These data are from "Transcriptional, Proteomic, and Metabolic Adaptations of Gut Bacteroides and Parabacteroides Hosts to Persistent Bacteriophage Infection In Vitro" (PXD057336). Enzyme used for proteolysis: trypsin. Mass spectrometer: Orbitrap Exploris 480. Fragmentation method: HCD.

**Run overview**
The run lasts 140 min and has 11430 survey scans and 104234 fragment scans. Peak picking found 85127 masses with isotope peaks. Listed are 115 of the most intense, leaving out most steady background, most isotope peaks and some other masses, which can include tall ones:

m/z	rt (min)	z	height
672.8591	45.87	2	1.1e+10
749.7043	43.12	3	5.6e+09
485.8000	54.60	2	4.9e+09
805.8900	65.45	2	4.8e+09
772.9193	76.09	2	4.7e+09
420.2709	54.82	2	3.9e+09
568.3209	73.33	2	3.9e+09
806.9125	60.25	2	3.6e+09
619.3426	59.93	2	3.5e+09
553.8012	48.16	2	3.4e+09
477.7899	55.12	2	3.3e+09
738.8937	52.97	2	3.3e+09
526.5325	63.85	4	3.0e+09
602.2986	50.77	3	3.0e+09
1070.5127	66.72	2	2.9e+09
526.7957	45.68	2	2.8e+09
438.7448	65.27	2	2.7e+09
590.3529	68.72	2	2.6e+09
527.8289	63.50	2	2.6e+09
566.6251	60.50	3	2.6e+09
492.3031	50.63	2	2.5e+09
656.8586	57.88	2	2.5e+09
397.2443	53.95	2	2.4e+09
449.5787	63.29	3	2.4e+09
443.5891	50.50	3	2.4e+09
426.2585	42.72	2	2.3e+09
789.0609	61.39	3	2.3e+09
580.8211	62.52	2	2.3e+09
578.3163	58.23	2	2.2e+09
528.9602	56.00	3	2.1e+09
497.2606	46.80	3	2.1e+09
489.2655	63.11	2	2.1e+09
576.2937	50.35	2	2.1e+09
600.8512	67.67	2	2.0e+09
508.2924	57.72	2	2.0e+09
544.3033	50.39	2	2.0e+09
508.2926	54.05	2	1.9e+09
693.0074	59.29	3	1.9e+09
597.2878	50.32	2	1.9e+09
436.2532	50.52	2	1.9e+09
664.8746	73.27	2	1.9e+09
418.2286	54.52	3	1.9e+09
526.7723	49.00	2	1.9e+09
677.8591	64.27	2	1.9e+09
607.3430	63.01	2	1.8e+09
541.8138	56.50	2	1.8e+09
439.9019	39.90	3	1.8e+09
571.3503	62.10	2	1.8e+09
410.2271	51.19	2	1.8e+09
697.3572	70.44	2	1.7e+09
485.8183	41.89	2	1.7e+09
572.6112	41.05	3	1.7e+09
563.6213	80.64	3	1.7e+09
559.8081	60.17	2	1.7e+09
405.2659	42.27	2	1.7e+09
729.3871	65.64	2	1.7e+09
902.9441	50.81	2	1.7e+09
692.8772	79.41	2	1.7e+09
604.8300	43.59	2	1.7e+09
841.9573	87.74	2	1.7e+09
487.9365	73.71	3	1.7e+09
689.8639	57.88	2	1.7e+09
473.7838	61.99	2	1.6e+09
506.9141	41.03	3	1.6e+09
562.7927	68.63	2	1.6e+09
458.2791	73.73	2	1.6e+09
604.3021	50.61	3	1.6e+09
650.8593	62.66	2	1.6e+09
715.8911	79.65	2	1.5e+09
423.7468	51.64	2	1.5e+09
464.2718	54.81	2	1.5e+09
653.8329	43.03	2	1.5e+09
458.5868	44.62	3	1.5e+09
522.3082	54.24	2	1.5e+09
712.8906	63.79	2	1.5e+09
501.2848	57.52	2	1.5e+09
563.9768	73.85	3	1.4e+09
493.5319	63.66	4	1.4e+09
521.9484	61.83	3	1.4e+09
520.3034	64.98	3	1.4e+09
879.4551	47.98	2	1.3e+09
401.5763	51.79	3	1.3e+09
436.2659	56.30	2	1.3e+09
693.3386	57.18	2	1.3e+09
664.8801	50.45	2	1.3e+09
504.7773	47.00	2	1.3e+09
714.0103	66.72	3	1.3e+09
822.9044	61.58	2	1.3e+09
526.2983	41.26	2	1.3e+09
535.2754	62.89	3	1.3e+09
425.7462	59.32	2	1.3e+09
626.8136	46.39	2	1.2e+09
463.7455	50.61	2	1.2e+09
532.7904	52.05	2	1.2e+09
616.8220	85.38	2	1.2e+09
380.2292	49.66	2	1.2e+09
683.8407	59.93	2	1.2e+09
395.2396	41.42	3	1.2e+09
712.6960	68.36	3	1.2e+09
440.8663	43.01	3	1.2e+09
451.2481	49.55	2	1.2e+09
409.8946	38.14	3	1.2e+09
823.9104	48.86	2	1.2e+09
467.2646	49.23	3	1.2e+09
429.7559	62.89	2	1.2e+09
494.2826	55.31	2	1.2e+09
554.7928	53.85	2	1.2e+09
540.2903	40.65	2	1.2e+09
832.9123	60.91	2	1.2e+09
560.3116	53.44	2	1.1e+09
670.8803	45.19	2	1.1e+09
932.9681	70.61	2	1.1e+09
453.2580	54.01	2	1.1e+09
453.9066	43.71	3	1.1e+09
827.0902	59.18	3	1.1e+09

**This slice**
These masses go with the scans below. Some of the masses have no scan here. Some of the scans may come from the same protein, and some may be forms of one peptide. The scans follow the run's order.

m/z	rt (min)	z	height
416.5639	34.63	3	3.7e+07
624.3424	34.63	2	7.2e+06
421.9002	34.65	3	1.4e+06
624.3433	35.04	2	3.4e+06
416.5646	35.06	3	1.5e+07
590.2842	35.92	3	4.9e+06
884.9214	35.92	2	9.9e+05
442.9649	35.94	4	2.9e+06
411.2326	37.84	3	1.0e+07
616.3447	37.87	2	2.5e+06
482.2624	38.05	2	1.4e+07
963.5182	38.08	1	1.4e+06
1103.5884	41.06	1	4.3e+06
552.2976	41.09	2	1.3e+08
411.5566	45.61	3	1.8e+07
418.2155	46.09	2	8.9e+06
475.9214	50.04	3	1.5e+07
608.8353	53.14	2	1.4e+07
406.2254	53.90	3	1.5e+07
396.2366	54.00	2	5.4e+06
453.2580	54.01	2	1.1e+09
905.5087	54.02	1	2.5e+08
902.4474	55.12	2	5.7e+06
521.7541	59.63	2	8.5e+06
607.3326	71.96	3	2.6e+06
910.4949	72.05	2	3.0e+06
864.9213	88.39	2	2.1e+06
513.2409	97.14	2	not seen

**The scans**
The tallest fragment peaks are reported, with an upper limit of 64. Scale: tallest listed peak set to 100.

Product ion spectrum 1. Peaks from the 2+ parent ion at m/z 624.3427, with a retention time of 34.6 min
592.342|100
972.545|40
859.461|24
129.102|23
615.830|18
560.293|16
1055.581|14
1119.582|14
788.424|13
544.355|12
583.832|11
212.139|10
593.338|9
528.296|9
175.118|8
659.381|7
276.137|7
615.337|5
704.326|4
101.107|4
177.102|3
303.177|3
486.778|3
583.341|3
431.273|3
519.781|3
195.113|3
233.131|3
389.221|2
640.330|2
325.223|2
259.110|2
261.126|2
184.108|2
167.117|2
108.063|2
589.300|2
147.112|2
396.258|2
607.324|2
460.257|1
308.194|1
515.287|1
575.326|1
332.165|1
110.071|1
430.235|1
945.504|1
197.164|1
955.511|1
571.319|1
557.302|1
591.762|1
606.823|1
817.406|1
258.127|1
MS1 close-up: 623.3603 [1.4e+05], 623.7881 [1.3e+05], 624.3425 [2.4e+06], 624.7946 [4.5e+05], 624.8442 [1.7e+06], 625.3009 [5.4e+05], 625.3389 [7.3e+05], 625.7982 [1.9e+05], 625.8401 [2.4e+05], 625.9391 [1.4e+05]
Ions assigned: y1 +R (175.118), y2 +Q (303.177), y3 +K (431.273), y4 +L (544.355), y5 +D (659.381), y6 +E (788.424), y7 +A (859.461), y7++ (430.235), y8 +L (972.545), y8++ (486.778), y9 +M(ox) (1119.582), y9++ (560.293), b2 +KM(ox) (276.137), b3 +L (389.221), b4 +A (460.257), b5 +E (589.300), b6 +D (704.326), b7 +L (817.406), b8 +K (945.504), y8-NH3 (955.511), y9-CH4SO (1055.581), y9-CH4SO++ (528.296), b2-CH4SO (212.139), b2-H2O (258.127), b2-NH3 (259.110), b3-CH4SO (325.223), b4-CH4SO (396.258), b6-CH4SO (640.330), a1 (101.107), p-CH4SO++ (592.342), p-H2O++ (615.337), p-NH3++ (615.830), int(M(ox)L-CO) (233.131), int(M(ox)L) (261.126), int(M(ox)LA) (332.165)
Top hit: KM(ox)LAEDLKQR, probability 0.99
Protein: Large ribosomal subunit protein bL9 (rplI, A0A139KNQ1, Bacteroides intestinalis)

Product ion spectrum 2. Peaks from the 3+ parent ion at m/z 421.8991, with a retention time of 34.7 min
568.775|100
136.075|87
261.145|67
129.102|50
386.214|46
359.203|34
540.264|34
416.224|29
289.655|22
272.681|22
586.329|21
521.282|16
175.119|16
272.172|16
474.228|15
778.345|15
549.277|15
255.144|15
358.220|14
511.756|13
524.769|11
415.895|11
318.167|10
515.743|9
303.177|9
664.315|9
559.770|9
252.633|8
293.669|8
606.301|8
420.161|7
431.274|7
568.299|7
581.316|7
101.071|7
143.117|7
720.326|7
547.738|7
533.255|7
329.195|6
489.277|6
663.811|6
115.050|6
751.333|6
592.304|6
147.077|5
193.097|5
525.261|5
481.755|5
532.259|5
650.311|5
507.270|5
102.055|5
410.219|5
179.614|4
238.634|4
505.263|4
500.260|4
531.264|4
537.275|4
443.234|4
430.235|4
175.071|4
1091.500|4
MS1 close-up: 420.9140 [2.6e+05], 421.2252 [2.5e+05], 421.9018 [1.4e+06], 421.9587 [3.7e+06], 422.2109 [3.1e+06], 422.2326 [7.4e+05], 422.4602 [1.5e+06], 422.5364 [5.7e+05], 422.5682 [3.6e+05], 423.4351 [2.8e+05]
Ions assigned: y1 +R (175.119), y2 +Q (303.177), y3 +K (431.274), y4++ +L (272.681), y7++ +AED (430.235), y9++ +M(diox)L (568.299), b4++ (238.634), b6 +ED (720.326), y9-NH3++ (559.770), p-H2O+++ (415.895), p-NH3+++ (416.224), imm. Q (101.071), imm. E (102.055)
Top hit: KM(diox)LAEDLKQR, probability 0.40
Protein: Large ribosomal subunit protein bL9 (rplI, A0A139KNQ1, Bacteroides intestinalis), if the peptide is right

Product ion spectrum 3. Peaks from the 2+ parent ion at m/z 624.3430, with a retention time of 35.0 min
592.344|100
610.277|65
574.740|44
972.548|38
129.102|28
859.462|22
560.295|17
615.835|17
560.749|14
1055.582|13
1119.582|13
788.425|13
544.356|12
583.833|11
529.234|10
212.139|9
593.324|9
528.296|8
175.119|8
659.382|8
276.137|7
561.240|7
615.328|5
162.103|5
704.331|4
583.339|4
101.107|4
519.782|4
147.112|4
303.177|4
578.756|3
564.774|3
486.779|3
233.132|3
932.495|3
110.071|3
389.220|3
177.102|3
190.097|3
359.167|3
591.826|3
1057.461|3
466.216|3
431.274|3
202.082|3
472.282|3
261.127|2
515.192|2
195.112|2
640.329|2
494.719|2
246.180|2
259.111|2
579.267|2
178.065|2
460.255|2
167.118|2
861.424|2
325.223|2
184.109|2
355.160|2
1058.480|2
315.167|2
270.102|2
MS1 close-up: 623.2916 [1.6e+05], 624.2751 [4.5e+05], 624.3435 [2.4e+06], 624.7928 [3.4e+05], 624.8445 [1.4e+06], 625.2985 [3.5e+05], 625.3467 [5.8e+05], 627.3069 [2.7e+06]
Same precursor as scan 1 and at about the same time. The peaks in common include scan 1's y4, y5, y6, y7, y8, y8++, y9 and y9++.
Ions assigned: y1 +R (175.119), y2 +Q (303.177), y3 +K (431.274), y4 +L (544.356), y5 +D (659.382), y6 +E (788.425), y7 +A (859.462), y8 +L (972.548), y8++ (486.779), y9 +M(ox) (1119.582), y9++ (560.295), b2 +KM(ox) (276.137), b3 +L (389.220), b4 +A (460.255), b6 +ED (704.331), y9-CH4SO (1055.582), y9-CH4SO++ (528.296), b2-CH4SO (212.139), b2-NH3 (259.111), b3-CH4SO (325.223), b6-CH4SO (640.329), a1 (101.107), p-CH4SO++ (592.344), p-NH3++ (615.835)
Top hit: KM(ox)LAEDLKQR, probability 0.99
Protein: Large ribosomal subunit protein bL9 (rplI, A0A139KNQ1, Bacteroides intestinalis)

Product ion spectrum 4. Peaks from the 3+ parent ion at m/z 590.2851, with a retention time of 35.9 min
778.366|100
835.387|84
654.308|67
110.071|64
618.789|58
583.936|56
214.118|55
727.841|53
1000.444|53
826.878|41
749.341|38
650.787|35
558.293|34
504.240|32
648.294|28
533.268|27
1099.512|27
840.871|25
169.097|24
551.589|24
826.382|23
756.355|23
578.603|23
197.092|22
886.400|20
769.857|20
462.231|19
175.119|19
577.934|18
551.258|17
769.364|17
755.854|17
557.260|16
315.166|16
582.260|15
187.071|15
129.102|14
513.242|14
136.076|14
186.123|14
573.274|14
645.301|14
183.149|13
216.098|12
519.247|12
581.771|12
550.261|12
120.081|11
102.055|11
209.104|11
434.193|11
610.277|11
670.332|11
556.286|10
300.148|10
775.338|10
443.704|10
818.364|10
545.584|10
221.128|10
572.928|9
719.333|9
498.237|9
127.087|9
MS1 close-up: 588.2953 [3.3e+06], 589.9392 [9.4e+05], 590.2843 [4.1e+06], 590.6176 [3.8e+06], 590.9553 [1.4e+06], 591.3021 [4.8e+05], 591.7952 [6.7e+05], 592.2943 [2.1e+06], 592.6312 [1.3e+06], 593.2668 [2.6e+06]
Ions assigned: y1 +R (175.119), y5 (648.294), y6 +T (749.341), y7 +H (886.400), y7++ (443.704), y8 +N (1000.444), y9 +V (1099.512), y9++ (550.261), y11++ +AH (654.308), y12++ +F (727.841), y13++ +T (778.366), y13+++ (519.247), y14++ +N (835.387), y14+++ (557.260), b2 +VN (214.118), b3 +T (315.166), b4 +F (462.231), b5 +A (533.268), b6 +H (670.332), b11++ (618.789), y11-H2O++ (645.301), y12-NH3++ (719.333), y13-H2O++ (769.364), y13-NH3++ (769.857), y14-H2O++ (826.382), y14-NH3++ (826.878), b2-NH3 (197.092), b11-NH3++ (610.277), a2 (186.123), int(AH) (209.104), int(NT) (216.098), imm. E (102.055), imm. H (110.071), imm. F (120.081)
Top hit: VNTFAHVNHTDEQTR, probability 0.99
Protein: Carbohydrate kinase (EAJ06_20970, A0A415AQ00, Bacteroides intestinalis)

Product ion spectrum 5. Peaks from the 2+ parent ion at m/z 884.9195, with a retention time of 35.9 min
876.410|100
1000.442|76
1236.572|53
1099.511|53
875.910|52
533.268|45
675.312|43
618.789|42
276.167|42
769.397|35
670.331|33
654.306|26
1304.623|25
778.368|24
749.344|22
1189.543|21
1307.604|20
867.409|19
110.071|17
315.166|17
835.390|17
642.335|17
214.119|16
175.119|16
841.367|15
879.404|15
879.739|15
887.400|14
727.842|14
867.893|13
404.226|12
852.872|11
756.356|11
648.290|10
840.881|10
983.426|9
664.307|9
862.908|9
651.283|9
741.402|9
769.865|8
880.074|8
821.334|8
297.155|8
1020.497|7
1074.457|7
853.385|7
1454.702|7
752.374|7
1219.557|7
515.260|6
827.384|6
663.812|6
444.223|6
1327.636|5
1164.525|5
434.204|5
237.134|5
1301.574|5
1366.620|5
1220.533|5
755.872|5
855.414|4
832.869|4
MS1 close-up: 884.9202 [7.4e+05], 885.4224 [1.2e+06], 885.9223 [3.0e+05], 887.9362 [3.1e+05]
Same neutral mass as scan 4, in a different charge state and at about the same time. Shared peaks include scan 4's y5, y6, y8, y9, y11++, y12++, y13++ and y14++.
Ions assigned: y1 +R (175.119), y2 +T (276.167), y3 +Q (404.226), y5 +DE (648.290), y6 +T (749.344), y8 +NH (1000.442), y9 +V (1099.511), y11 +AH (1307.604), y11++ (654.306), y12++ +F (727.842), y13++ +T (778.368), y14++ +N (835.390), b2 +VN (214.119), b3 +T (315.166), b5 +FA (533.268), b6 +H (670.331), b7 +V (769.397), b9 +NH (1020.497), b11 +TD (1236.572), b11++ (618.789), y8-NH3 (983.426), b3-H2O (297.155), b4-H2O (444.223), b5-H2O (515.260), b7-NH3 (752.374), b11-NH3 (1219.557), a6 (642.335), a7 (741.402), p-H2O++ (875.910), p-NH3++ (876.410), int(HV) (237.134), int(NTFA) (434.204), imm. H (110.071)
Top hit: VNTFAHVNHTDEQTR, probability 0.99
Protein: Carbohydrate kinase (EAJ06_20970, A0A415AQ00, Bacteroides intestinalis)

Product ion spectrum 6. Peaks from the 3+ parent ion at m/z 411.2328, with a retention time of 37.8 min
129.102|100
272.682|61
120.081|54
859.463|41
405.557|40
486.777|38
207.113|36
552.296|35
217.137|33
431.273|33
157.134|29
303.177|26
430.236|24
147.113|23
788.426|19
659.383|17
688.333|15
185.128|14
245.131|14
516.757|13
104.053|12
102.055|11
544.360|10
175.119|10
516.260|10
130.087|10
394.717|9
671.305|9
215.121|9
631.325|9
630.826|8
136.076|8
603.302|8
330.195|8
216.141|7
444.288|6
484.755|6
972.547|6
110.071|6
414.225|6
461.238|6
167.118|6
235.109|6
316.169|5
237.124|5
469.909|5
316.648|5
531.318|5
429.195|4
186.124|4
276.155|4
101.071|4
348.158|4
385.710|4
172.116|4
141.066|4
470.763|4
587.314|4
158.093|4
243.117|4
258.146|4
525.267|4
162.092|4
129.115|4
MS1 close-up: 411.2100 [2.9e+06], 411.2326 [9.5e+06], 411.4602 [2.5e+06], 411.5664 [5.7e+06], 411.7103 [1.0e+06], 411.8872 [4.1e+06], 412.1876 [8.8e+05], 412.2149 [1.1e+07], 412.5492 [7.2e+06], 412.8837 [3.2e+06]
Compared with scan 1, this peptide measures about 15.99 Da lighter. Shared peaks include scan 1's y3, y4, y5, y6, y7, y7++, y8 and y8++. Moved by the same mass, divided by the ion's charge: that scan's b6 to 688.333, y9++ to 552.296.
Ions assigned: y1 +R (175.119), y2 +Q (303.177), y3 +K (431.273), y3++ (216.141), y4 +L (544.360), y4++ (272.682), y5 +D (659.383), y5++ (330.195), y6 +E (788.426), y6++ (394.717), y7 +A (859.463), y7++ (430.236), y8 +L (972.547), y8++ (486.777), y9++ +M (552.296), b6 (688.333), y1-NH3 (158.093), y6-H2O++ (385.710), b2-NH3 (243.117), b6-NH3 (671.305), p-NH3+++ (405.557), int(LA-CO) (157.134), int(LA) (185.128), int(ML-CO) (217.137), int(ML) (245.131), int(MLA) (316.169), int(LAED) (429.195), imm. Q (101.071), imm. E (102.055), imm. M (104.053), imm. R (129.115)
Top hit: KMLAEDLKQR, probability 0.99
Protein: Large ribosomal subunit protein bL9 (rplI, A0A139KNQ1, Bacteroides intestinalis)

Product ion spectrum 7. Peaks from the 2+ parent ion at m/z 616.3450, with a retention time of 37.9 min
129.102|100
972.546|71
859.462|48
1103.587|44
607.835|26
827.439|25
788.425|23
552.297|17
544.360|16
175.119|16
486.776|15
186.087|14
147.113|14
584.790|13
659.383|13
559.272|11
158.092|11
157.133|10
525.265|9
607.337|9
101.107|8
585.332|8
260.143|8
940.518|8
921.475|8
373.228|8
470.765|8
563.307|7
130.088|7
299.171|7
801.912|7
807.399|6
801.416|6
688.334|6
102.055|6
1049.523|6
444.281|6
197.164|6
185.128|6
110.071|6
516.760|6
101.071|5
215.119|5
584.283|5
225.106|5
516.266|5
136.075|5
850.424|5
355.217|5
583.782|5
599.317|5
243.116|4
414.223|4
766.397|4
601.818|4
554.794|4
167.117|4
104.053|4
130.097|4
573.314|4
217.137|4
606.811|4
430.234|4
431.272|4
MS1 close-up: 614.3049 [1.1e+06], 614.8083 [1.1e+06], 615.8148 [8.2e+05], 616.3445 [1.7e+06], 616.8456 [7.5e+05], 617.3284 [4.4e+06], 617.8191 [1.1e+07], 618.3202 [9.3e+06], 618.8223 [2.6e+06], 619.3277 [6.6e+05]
The same neutral mass as scan 6, in a different charge state and at about the same time. Recurring here: scan 6's y4, y5, y6, y7, y7++, y8, y8++ and y9++.
Ions assigned: y1 +R (175.119), y3 +KQ (431.272), y4 +L (544.360), y5 +D (659.383), y6 +E (788.425), y7 +A (859.462), y7++ (430.234), y8 +L (972.546), y8++ (486.776), y9 +M (1103.587), y9++ (552.297), b2 +KM (260.143), b3 +L (373.228), b6 +AED (688.334), b7 +L (801.416), y1-NH3 (158.092), b2-NH3 (243.116), b3-H2O (355.217), a1 (101.107), p-H2O++ (607.337), p-NH3++ (607.835), int(LA-CO) (157.133), int(LA) (185.128), imm. Q (101.071), imm. E (102.055), imm. M (104.053)
Top hit: KMLAEDLKQR, probability 0.99
Protein: Large ribosomal subunit protein bL9 (rplI, A0A139KNQ1, Bacteroides intestinalis)

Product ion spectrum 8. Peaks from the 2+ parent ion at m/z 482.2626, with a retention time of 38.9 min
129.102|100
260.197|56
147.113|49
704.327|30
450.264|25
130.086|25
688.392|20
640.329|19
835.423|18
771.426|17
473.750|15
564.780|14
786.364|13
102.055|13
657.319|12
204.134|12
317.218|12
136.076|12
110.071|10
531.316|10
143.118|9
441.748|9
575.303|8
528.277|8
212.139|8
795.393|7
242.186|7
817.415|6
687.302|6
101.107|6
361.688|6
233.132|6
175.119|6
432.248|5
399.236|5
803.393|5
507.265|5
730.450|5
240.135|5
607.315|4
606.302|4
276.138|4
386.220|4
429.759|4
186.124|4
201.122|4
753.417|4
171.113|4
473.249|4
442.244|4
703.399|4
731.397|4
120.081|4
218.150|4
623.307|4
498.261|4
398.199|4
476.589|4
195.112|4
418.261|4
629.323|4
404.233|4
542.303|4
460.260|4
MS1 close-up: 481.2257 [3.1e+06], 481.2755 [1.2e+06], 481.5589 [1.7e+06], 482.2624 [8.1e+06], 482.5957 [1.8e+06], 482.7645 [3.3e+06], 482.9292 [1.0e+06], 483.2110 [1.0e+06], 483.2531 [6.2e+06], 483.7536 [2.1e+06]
Relative to scan 1, the neutral mass is about 284.16 Da lighter. The peaks in common include that scan's b2, b4, b6 and b7. Shifted by that mass: that scan's y3 to 147.113 (y1 here), y4 to 260.197 (y2 here), y7 to 575.303 (y5 here), y8 to 688.392 (y6 here), y9 to 835.423 (y7 here).
Ions assigned: y1 +K (147.113), y2 +L (260.197), y5 +AED (575.303), y6 +L (688.392), y7 +M(ox) (835.423), b2 +KM(ox) (276.138), b4 +LA (460.260), b6 +ED (704.327), b7 +L (817.415), y1-H2O (129.102), y1-NH3 (130.086), y2-H2O (242.186), y7-CH4SO (771.426), b2-CH4SO (212.139), b4-H2O (442.244), b6-CH4SO (640.329), b6-NH3 (687.302), b7-CH4SO (753.417), a1 (101.107), p-CH4SO++ (450.264), p-NH3++ (473.750), imm. E (102.055)
Top hit: KM(ox)LAEDLK, probability 0.99
Protein: Large ribosomal subunit protein bL9 (rplI, A0A139KNQ1, Bacteroides intestinalis)

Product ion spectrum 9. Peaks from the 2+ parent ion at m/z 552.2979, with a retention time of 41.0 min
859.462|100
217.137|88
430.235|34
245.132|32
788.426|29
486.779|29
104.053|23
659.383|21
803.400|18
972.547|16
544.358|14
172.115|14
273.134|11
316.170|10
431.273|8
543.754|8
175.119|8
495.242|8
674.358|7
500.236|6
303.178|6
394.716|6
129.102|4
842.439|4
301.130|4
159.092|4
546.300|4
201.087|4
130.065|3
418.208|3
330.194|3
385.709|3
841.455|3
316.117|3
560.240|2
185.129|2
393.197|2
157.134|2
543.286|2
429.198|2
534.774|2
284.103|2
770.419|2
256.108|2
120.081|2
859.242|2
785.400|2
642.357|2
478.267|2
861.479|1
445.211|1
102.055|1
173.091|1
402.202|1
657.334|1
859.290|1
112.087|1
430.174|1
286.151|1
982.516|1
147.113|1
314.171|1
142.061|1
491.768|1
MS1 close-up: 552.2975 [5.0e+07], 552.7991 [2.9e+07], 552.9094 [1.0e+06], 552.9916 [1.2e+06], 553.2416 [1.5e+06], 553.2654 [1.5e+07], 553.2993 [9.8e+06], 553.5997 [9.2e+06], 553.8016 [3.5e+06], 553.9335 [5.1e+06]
Compared with scan 7, this peptide measures about 128.09 Da lighter. Recurring here: that scan's y3, y4, y5, y6, y7, y7++, y8 and y8++. Shifted by that mass: scan 7's b3 to 245.132 (b2 here), b6 to 560.240 (b5 here).
Ions assigned: y1 +R (175.119), y2 +Q (303.178), y3 +K (431.273), y4 +L (544.358), y5 +D (659.383), y5++ (330.194), y6 +E (788.426), y6++ (394.716), y7 +A (859.462), y7++ (430.235), y8 +L (972.547), y8++ (486.779), b2 +ML (245.132), b3 +A (316.170), b4 +E (445.211), b5 +D (560.240), y2-NH3 (286.151), y5-NH3 (642.357), y6-H2O (770.419), y6-H2O++ (385.709), y7-H2O (841.455), y7-NH3 (842.439), y8-NH3++ (478.267), a2 (217.137), int(LA-CO) (157.134), int(AE-CO) (173.091), int(LA) (185.129), int(AE) (201.087), int(LAE) (314.171), int(AED) (316.117), int(LAED) (429.198), imm. E (102.055), imm. M (104.053), imm. R-NH3 (112.087)
Top hit: MLAEDLKQR, probability 0.99
Protein: Large ribosomal subunit protein bL9 (rplI, A0A139KNQ1, Bacteroides intestinalis)

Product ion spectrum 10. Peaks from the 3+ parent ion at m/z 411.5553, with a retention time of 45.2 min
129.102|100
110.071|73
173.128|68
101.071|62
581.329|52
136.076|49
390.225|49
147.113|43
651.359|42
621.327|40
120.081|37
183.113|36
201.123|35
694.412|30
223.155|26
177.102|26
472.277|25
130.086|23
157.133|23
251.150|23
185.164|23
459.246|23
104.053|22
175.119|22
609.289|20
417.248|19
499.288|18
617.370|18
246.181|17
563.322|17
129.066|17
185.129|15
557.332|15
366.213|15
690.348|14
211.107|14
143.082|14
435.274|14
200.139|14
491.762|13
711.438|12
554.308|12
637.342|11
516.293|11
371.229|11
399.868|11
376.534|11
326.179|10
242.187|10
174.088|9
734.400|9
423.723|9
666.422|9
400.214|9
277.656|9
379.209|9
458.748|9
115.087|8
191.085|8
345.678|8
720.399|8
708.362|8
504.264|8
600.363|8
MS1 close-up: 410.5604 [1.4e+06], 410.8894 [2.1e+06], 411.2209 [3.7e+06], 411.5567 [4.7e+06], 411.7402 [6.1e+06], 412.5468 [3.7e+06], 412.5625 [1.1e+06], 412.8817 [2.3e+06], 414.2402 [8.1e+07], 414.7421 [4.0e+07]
Ions assigned: y1 +R (175.119), y3 +LE (417.248), y4 +H (554.308), y4++ (277.656), y5 +P (651.359), y5++ (326.179), y8++ +AIM(ox) (491.762), b2 +HL (251.150), b4 +AI (435.274), y3-NH3 (400.214), y6-CH4SO (734.400), a2 (223.155), p-CH4SO+++ (390.225), imm. M (104.053), imm. H (110.071)
Top hit: HLAIM(ox)PHLER, probability 0.99
Protein: Phosphoribosylformylglycinamidine synthase (purL, A0AAQ0RRG0, Bacteroides intestinalis)

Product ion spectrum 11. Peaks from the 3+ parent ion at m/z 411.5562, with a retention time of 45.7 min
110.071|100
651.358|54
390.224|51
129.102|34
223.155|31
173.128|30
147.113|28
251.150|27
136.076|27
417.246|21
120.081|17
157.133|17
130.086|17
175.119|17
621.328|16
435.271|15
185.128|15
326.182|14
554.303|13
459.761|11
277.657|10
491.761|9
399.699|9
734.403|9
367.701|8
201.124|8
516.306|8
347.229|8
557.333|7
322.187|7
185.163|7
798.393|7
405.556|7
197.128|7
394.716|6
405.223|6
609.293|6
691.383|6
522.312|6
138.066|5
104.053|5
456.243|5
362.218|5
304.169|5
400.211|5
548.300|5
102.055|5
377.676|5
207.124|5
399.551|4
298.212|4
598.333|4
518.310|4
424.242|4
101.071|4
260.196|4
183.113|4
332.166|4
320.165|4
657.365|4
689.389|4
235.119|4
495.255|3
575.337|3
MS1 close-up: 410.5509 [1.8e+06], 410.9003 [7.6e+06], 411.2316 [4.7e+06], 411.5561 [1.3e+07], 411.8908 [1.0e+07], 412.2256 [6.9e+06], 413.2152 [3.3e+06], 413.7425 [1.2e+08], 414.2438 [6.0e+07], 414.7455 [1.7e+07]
The same precursor as scan 10 and at about the same time. Shared peaks include that scan's b4, y1, y3, y4, y4++, y5, y5++ and y8++.
Ions assigned: y1 +R (175.119), y3 +LE (417.246), y4 +H (554.303), y4++ (277.657), y5 +P (651.358), y5++ (326.182), y6 +M(ox) (798.393), y6++ (399.699), y7++ +I (456.243), y8++ +A (491.761), y9++ +L (548.300), b2 +HL (251.150), b3 +A (322.187), b4 +I (435.271), y6-CH4SO++ (367.701), y7-CH4SO++ (424.242), y8-CH4SO++ (459.761), y9-CH4SO++ (516.306), b5-CH4SO (518.310), a2 (223.155), p-CH4SO+++ (390.224), p-H2O+++ (405.556), int(LA-CO) (157.133), int(LA) (185.128), int(PH-CO) (207.124), int(PH) (235.119), int(LAI) (298.212), int(AIM(ox)) (332.166), imm. E (102.055), imm. M (104.053), imm. H (110.071)
Top hit: HLAIM(ox)PHLER, probability 0.99
Protein: Phosphoribosylformylglycinamidine synthase (purL, A0AAQ0RRG0, Bacteroides intestinalis)

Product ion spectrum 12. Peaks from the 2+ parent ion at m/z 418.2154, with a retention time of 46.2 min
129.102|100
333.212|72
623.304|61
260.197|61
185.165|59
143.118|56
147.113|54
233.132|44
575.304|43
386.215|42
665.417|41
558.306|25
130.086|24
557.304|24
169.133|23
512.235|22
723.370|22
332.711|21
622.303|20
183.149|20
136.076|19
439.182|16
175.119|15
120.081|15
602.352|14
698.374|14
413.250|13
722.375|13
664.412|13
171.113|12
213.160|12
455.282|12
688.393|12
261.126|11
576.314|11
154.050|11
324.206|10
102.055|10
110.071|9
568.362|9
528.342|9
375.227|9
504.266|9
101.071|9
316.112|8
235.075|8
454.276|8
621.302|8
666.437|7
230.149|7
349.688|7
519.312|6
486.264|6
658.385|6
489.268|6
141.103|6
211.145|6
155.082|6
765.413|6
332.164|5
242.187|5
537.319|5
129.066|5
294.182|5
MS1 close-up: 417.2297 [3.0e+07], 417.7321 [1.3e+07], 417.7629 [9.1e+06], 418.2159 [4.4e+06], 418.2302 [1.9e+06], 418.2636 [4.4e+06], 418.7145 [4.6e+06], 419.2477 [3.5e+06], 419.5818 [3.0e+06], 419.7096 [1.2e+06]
Relative to scan 8, this peptide measures about 128.09 Da lighter. Shared peaks include that scan's y1, y2, y5 and y6. Moved by the same mass: scan 8's b4 to 332.164 (b3 here).
Ions assigned: y1 +K (147.113), y2 +L (260.197), y3 +D (375.227), y4 +E (504.266), y5 +A (575.304), y6 +L (688.393), b2 +M(ox)L (261.126), b3 +A (332.164), y1-H2O (129.102), y1-NH3 (130.086), y2-H2O (242.187), b5-CH4SO (512.235), a2 (233.132), p-CH4SO++ (386.215), int(AED) (316.112), imm. E (102.055)
Top hit: M(ox)LAEDLK, probability 0.99
Protein: Large ribosomal subunit protein bL9 (rplI, A0A139KNQ1, Bacteroides intestinalis)

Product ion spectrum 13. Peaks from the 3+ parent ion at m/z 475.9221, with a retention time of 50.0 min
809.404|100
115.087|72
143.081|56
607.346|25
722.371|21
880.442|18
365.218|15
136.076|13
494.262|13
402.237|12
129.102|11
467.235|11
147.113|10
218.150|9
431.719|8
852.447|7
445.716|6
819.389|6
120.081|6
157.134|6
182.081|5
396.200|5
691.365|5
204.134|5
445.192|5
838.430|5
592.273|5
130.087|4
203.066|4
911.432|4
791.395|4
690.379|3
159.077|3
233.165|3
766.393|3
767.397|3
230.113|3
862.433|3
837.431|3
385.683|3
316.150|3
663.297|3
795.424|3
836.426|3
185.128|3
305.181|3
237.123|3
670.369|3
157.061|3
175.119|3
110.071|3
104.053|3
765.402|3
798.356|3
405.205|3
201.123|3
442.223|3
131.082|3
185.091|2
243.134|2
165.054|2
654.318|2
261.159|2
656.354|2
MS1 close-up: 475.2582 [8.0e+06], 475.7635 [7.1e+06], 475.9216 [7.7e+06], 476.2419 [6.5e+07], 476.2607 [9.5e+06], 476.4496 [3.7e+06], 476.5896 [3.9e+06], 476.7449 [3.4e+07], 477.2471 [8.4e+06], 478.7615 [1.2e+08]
Ions assigned: y1 +K (147.113), y2 +G (204.134), y3 +T (305.181), y4 +P (402.237), b7 (798.356), b8 +L (911.432), y1-H2O (129.102), y1-NH3 (130.087), imm. Y (136.076)
Top hit: SGYGRNYLIPTGK, probability 0.90
Protein: Large ribosomal subunit protein bL9 (rplI, A0A139KNQ1, Bacteroides intestinalis)
Another precursor seems to contribute: AASDLEFAK (2+), giving b2 (143.081), y2 (218.150), b3 (230.113), y3 (365.218), y4 (494.262), y5 (607.346), y6 (722.371), y7 (809.404), y8 (880.442)

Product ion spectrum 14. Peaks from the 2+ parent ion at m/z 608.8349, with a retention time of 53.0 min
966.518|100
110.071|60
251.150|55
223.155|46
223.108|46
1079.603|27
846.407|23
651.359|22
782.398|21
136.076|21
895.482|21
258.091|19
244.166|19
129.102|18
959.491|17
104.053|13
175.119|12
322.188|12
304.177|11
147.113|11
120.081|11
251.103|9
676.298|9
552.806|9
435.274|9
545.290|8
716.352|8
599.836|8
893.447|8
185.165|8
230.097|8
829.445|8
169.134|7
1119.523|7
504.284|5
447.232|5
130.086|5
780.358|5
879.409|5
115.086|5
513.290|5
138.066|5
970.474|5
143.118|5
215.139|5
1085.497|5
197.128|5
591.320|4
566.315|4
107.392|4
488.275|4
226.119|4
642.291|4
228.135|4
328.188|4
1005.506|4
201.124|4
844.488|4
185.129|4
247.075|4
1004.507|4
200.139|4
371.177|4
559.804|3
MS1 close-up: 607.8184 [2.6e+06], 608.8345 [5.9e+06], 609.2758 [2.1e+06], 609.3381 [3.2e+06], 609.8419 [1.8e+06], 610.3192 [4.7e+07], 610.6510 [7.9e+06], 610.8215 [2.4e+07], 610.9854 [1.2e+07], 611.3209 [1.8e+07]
Relative to scan 10, the neutral mass is about 15.99 Da lighter. Recurring here: scan 10's b2, b4, y1 and y5.
Ions assigned: y1 +R (175.119), y5 (651.359), y6 +M (782.398), y7 +I (895.482), y8 +A (966.518), y9 +L (1079.603), b2 +HL (251.150), b3 +A (322.188), b4 +I (435.274), b5 +M (566.315), b3-H2O (304.177), a2 (223.155), int(LA) (185.129), imm. M (104.053), imm. H (110.071)
Top hit: HLAIMPHLER, probability 0.99
Protein: Phosphoribosylformylglycinamidine synthase (purL, A0AAQ0RRG0, Bacteroides intestinalis)

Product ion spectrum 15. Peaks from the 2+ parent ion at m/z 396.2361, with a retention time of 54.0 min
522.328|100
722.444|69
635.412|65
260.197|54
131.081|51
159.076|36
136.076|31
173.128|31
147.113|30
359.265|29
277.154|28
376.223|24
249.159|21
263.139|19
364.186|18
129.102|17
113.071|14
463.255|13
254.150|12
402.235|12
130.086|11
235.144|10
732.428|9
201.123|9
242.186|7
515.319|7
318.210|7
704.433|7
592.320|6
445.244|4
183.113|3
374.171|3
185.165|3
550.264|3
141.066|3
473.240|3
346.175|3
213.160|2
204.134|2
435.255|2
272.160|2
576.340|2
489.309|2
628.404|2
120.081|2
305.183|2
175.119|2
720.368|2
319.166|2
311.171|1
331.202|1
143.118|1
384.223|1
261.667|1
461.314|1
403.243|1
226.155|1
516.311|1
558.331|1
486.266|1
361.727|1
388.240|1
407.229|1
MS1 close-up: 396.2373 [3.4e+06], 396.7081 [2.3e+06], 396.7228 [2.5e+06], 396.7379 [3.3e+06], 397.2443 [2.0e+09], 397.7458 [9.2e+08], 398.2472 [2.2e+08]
Compared with scan 13, the neutral mass is about 634.29 Da lighter. Recurring here: scan 13's y1, y2, y3 and y4.
Ions assigned: y1 +K (147.113), y2 +G (204.134), y3 +T (305.183), y4 +P (402.235), y5 +I (515.319), y6 +L (628.404), b2 +YL (277.154), y1-H2O (129.102), y1-NH3 (130.086), y4-H2O (384.223), a2 (249.159), imm. Y (136.076)
Top hit: YLIPTGK, probability 0.95
Protein: Large ribosomal subunit protein bL9 (rplI, A0A139KNQ1, Bacteroides intestinalis)

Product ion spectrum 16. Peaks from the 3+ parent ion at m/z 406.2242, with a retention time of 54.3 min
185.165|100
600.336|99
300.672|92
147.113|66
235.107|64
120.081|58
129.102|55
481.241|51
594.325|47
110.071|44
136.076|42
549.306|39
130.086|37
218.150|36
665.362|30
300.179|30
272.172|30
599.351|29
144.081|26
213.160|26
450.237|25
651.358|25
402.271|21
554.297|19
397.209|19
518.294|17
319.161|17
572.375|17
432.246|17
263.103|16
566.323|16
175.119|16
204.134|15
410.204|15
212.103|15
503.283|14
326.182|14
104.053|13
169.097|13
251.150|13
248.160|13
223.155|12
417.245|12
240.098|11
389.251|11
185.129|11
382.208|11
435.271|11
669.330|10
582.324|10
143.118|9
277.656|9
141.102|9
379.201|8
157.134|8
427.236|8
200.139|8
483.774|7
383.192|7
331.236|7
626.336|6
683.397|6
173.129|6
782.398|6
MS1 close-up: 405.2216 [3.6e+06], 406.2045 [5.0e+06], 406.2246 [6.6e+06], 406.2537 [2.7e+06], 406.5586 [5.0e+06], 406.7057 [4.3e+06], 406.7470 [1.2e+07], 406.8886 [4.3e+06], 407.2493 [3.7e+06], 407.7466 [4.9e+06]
The same neutral mass as scan 14, in a different charge state. The peaks in common include scan 14's b2, b4, y1, y5 and y6.
Ions assigned: y1 +R (175.119), y3 +LE (417.245), y4++ +H (277.656), y5 +P (651.358), y5++ (326.182), y6 +M (782.398), b2 +HL (251.150), b4 +AI (435.271), y6-NH3++ (383.192), a2 (223.155), imm. M (104.053), imm. H (110.071)
Top hit: HLAIMPHLER, probability 0.90
Protein: Phosphoribosylformylglycinamidine synthase (purL, A0AAQ0RRG0, Bacteroides intestinalis)

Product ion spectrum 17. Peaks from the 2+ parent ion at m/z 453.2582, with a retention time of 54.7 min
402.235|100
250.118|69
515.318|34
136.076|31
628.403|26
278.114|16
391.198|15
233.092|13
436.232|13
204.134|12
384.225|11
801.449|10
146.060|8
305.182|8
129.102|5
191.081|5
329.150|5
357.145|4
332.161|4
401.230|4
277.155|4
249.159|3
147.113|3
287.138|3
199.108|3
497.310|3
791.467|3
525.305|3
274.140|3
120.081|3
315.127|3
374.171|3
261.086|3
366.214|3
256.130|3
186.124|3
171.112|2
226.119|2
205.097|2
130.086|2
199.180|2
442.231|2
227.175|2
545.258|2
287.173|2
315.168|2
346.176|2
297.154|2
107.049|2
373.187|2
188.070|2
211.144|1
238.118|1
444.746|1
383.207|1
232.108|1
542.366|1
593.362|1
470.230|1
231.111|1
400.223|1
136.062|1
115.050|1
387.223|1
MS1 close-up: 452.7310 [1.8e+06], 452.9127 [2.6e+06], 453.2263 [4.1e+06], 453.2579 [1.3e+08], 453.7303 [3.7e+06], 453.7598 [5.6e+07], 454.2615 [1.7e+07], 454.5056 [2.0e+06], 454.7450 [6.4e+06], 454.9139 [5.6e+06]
Against scan 15, the neutral mass is about 114.04 Da heavier. The two peak together, so the shorter may have broken off the longer in the ion source. The peaks in common include that scan's y1, y2, y3, y4, y5 and y6. Moved by the same mass: that scan's b2 to 391.198 (b3 here).
Ions assigned: y1 +K (147.113), y2 +G (204.134), y3 +T (305.182), y4 +P (402.235), y5 +I (515.318), y6 +L (628.403), y7 +Y (791.467), b2 +NY (278.114), b3 +L (391.198), y1-H2O (129.102), y1-NH3 (130.086), y2-H2O (186.124), y3-H2O (287.173), y4-H2O (384.225), y5-H2O (497.310), y5-H2O++ (249.159), b2-NH3 (261.086), b3-H2O (373.187), b3-NH3 (374.171), a2 (250.118), p-NH3++ (444.746), int(PT-CO) (171.112), int(PT) (199.108), int(LI-CO) (199.180), int(IP) (211.144), int(LI) (227.175), int(PTG-H2O) (238.118), int(PTG) (256.130), int(YL) (277.155), imm. Y (136.076)
Top hit: NYLIPTGK, probability 0.99
Protein: Large ribosomal subunit protein bL9 (rplI, A0A139KNQ1, Bacteroides intestinalis)

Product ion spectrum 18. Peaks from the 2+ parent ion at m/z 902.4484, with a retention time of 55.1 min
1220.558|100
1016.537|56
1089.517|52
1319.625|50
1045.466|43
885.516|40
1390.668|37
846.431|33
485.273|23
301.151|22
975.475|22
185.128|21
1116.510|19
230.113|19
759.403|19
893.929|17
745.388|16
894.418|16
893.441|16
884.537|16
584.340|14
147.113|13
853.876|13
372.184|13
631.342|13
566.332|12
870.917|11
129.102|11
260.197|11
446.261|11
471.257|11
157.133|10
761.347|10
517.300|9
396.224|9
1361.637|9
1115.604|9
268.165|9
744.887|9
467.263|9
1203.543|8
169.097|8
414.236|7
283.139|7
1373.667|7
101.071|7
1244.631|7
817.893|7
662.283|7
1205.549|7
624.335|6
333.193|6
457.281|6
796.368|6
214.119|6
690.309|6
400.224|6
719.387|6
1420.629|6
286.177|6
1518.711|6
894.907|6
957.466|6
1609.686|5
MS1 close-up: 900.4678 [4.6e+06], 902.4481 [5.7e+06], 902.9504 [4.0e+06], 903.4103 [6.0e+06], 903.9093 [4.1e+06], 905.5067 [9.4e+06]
Ions assigned: y1 +K (147.113), y2 +I (260.197), y4 +GE (446.261), y5 +A (517.300), y6 +N (631.342), y8 +GA (759.403), y9 +S (846.431), y10 +E (975.475), y11 +N (1089.517), y12 +M (1220.558), y13 +V (1319.625), y14 +A (1390.668), y15 +Q (1518.711), b2 +LA (185.128), b3 +T (286.177), b4 +Q (414.236), b5 +A (485.273), b6 +V (584.340), y1-H2O (129.102), y10-H2O (957.466), b3-H2O (268.165), b4-H2O (396.224), b5-H2O (467.263), b6-H2O (566.332), a2 (157.133), p-H2O++ (893.441), p-NH3++ (893.929), int(TQ) (230.113), int(ATQ-H2O) (283.139), int(ATQ) (301.151), imm. Q (101.071)
Top hit: LATQAVMNESGANAGEIK, probability 0.99
Protein: Carbohydrate kinase (EAJ06_20970, A0A415AQ00, Bacteroides intestinalis)
Another precursor seems to contribute: VPTDNYAPSGADNNWGK (2+), giving b6 (690.309), b7 (761.347), y10 (1045.466), y11 (1116.510), y15 (1609.686)

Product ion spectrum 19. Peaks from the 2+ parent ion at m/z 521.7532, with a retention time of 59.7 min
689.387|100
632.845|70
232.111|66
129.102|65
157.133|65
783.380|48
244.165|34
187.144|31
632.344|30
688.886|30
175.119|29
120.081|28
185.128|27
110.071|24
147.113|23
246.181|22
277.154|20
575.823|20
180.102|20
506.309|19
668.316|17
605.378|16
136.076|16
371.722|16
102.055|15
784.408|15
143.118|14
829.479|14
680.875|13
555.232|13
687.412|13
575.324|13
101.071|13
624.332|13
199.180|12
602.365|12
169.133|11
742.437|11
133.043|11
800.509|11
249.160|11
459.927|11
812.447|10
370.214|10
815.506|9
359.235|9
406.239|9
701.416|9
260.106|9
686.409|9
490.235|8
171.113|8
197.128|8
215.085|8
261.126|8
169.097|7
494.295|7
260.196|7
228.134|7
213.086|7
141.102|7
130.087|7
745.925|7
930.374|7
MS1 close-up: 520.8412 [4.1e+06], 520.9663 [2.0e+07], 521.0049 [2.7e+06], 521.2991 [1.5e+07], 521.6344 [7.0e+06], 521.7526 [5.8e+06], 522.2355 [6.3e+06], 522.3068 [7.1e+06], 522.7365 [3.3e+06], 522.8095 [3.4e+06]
Ions assigned: y1 +K (147.113), y2 +P (244.165), b2 +C(cam)V (260.106), y1-H2O (129.102), y1-NH3 (130.087), a1 (133.043), a2 (232.111), imm. F (120.081)
Top hit: C(cam)VSSAFFPK, probability 0.90
Protein: Carbohydrate kinase (EAJ06_20970, A0A415AQ00, Bacteroides intestinalis)

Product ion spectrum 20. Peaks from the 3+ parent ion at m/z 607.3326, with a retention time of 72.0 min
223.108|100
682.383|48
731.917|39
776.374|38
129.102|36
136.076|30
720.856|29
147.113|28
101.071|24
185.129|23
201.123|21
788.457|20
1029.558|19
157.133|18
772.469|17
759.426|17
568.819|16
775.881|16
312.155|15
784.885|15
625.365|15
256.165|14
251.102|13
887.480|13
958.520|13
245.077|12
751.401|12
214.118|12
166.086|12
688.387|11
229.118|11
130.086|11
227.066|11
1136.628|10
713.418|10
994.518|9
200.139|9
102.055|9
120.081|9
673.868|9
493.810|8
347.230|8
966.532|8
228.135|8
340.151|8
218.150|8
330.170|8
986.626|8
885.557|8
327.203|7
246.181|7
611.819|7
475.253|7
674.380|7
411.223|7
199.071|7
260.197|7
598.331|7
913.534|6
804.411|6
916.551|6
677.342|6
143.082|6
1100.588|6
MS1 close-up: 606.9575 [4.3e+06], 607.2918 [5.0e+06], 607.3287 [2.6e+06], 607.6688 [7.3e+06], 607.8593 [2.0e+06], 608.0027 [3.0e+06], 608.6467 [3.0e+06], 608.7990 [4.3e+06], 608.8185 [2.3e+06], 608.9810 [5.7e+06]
Ions assigned: y1 +K (147.113), y2 +V (246.181), y3 +T (347.230), y7 (788.457), y8 +K (916.551), y10 +GY (1136.628), y10++ (568.819), y11++ +L (625.365), y12++ +N (682.383), y13++ +V (731.917), b2 +ED (245.077), y1-H2O (129.102), y1-NH3 (130.086), y12-NH3++ (673.868), b2-H2O (227.066), b3-H2O (340.151), a1 (102.055), imm. Y (136.076)
Top hit: EDIVNLGYKNDIVTVK, probability 0.99
Protein: Large ribosomal subunit protein bL9 (rplI, A0A139KNQ1, Bacteroides intestinalis)
Another precursor seems to contribute: LAAAQAAIEDLK (2+), giving b2 (185.129), b3 (256.165), y2 (260.197), b4 (327.203), y6 (688.387), y7 (759.426), y8 (887.480), y9 (958.520), y10 (1029.558), y11 (1100.588)

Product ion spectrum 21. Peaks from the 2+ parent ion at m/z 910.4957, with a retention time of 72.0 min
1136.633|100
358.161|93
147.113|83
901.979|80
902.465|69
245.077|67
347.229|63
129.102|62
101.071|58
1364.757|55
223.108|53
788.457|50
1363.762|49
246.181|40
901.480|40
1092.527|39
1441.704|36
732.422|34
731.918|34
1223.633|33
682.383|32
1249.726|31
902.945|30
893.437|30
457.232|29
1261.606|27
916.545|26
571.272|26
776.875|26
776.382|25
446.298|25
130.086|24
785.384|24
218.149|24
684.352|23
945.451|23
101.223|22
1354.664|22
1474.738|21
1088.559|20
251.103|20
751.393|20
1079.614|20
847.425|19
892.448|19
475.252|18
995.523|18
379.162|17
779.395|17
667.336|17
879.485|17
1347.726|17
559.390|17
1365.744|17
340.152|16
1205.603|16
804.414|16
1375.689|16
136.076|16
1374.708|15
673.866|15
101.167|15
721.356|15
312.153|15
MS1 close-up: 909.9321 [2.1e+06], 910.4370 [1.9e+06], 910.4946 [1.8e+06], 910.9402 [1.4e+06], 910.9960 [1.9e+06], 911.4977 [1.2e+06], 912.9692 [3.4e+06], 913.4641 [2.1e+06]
The same neutral mass as scan 20, in a different charge state and at about the same time. Recurring here: that scan's y1, y2, y3, y7, y8, y10, y12++ and y13++.
Ions assigned: y1 +K (147.113), y2 +V (246.181), y3 +T (347.229), y4 +V (446.298), y7 +NDI (788.457), y8 +K (916.545), y9 +Y (1079.614), y10 +G (1136.633), y11 +L (1249.726), y12 +N (1363.762), y12++ (682.383), y13++ +V (731.918), b2 +ED (245.077), b3 +I (358.161), b4 +V (457.232), b5 +N (571.272), b6 +L (684.352), b11 (1261.606), b12 +I (1374.708), y1-H2O (129.102), y1-NH3 (130.086), y12-NH3++ (673.866), b3-H2O (340.152), b6-NH3 (667.336), b14-NH3++ (779.395), p-H2O++ (901.480), p-NH3++ (901.979), imm. Y (136.076), y13++ 13C (732.422), y12 13C (1364.757)
Top hit: EDIVNLGYKNDIVTVK, probability 0.99
Protein: Large ribosomal subunit protein bL9 (rplI, A0A139KNQ1, Bacteroides intestinalis)

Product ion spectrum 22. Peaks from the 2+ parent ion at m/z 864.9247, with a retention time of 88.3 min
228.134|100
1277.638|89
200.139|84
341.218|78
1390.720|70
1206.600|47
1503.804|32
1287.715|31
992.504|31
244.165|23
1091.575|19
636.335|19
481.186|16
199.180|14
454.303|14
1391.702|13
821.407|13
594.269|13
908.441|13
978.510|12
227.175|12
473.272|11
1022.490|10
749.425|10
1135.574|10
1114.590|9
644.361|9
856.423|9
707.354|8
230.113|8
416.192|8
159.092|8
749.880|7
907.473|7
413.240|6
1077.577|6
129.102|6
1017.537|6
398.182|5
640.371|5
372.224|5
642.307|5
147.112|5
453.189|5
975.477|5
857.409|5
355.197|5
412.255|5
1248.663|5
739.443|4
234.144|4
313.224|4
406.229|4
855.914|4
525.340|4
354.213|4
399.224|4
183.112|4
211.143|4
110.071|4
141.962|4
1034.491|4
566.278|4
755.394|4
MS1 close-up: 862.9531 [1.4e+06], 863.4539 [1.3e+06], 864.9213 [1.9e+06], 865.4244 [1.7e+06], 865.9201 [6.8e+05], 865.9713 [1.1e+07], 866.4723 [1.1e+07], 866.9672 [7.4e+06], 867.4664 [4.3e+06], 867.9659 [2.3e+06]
Ions assigned: y1 +K (147.112), y2 +S (234.144), y4 +TA (406.229), y10 (1022.490), y11 +L (1135.574), y12 +L (1248.663), b4 (481.186), b5 +L (594.269), b6 +L (707.354), y1-H2O (129.102), a4 (453.189), a5 (566.278), p-H2O++ (855.914), imm. H (110.071)
Top hit: C(pyrocam)LSHLLNSPGNFTASK, probability 0.35
Protein: Carbohydrate kinase (EAJ06_20970, A0A415AQ00, Bacteroides intestinalis), if the peptide is right

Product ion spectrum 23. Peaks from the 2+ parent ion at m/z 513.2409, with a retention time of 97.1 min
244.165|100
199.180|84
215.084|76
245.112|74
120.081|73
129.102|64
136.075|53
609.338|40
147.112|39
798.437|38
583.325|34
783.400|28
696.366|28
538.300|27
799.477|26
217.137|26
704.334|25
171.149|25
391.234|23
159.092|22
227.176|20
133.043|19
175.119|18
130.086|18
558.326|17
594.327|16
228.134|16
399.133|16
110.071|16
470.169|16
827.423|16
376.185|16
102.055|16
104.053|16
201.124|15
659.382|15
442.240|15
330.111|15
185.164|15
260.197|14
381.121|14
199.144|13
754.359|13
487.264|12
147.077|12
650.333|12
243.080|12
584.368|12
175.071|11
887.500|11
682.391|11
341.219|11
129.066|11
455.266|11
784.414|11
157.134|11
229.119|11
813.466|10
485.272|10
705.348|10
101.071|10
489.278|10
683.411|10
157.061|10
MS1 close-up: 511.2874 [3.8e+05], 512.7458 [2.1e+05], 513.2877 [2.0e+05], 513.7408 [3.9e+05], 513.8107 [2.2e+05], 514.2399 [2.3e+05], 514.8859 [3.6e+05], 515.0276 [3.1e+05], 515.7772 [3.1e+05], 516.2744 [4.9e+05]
Compared with scan 19, this peptide measures about 17.02 Da lighter. Shared peaks include that scan's y1 and y2. Shifted by that mass: that scan's b2 to 243.080.
Ions assigned: y1 +K (147.112), y2 +P (244.165), y3 +F (391.234), y4 +F (538.300), y5 +A (609.338), y6 +S (696.366), y7 +S (783.400), b2 +C(pyrocam)V (243.080), b3 +S (330.111), y1-H2O (129.102), y1-NH3 (130.086), b4-H2O (399.133), b5-H2O (470.169), a2 (215.084), imm. F (120.081)
Top hit: C(pyrocam)VSSAFFPK, probability 0.75
Protein: Carbohydrate kinase (EAJ06_20970, A0A415AQ00, Bacteroides intestinalis), if the peptide is right

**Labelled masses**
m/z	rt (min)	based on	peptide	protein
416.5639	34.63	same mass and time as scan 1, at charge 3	KM(ox)LAEDLKQR	rplI
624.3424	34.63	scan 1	KM(ox)LAEDLKQR	rplI
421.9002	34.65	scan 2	KM(diox)LAEDLKQR (only a guess)	rplI, if the peptide is right
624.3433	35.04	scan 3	KM(ox)LAEDLKQR	rplI
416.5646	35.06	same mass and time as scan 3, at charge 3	KM(ox)LAEDLKQR	rplI
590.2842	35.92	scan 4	VNTFAHVNHTDEQTR	Carbohydrate kinase (A0A415AQ00)
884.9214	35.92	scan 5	VNTFAHVNHTDEQTR	Carbohydrate kinase (A0A415AQ00)
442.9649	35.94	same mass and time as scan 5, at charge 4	VNTFAHVNHTDEQTR	Carbohydrate kinase (A0A415AQ00)
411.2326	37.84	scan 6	KMLAEDLKQR	rplI
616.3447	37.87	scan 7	KMLAEDLKQR	rplI
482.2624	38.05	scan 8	KM(ox)LAEDLK	rplI
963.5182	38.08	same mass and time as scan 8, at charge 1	KM(ox)LAEDLK	rplI
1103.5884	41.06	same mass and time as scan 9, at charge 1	MLAEDLKQR	rplI
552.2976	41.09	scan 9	MLAEDLKQR	rplI
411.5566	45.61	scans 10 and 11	HLAIM(ox)PHLER	purL
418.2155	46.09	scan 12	M(ox)LAEDLK	rplI
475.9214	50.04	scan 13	SGYGRNYLIPTGK	rplI
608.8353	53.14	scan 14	HLAIMPHLER	purL
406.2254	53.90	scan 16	HLAIMPHLER	purL
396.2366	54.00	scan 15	YLIPTGK	rplI
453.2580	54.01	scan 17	NYLIPTGK	rplI
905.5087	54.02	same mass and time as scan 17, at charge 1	NYLIPTGK	rplI
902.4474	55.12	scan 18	LATQAVMNESGANAGEIK	Carbohydrate kinase (A0A415AQ00)
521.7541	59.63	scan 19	C(cam)VSSAFFPK	Carbohydrate kinase (A0A415AQ00)
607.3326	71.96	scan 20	EDIVNLGYKNDIVTVK	rplI
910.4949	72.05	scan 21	EDIVNLGYKNDIVTVK	rplI
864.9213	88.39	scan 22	C(pyrocam)LSHLLNSPGNFTASK (only a guess)	Carbohydrate kinase (A0A415AQ00), if the peptide is right
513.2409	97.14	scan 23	C(pyrocam)VSSAFFPK (uncertain)	Carbohydrate kinase (A0A415AQ00), if the peptide is right

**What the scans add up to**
- Scans 1, 3, 6, 7, 8, 9, 12, 13, 15, 17, 20 and 21: 8 peptides of Large ribosomal subunit protein bL9 (rplI, A0A139KNQ1, Bacteroides intestinalis). These scans cover residues 7-35 and 45-54 of its 149 residues. Scan 2 may belong here too.
- Scans 4, 5, 18 and 19: 3 peptides of Carbohydrate kinase (EAJ06_20970, A0A415AQ00, Bacteroides intestinalis). These scans cover residues 25-33, 59-76 and 283-297 of its 496 residues. Scans 22 and 23 may belong here too.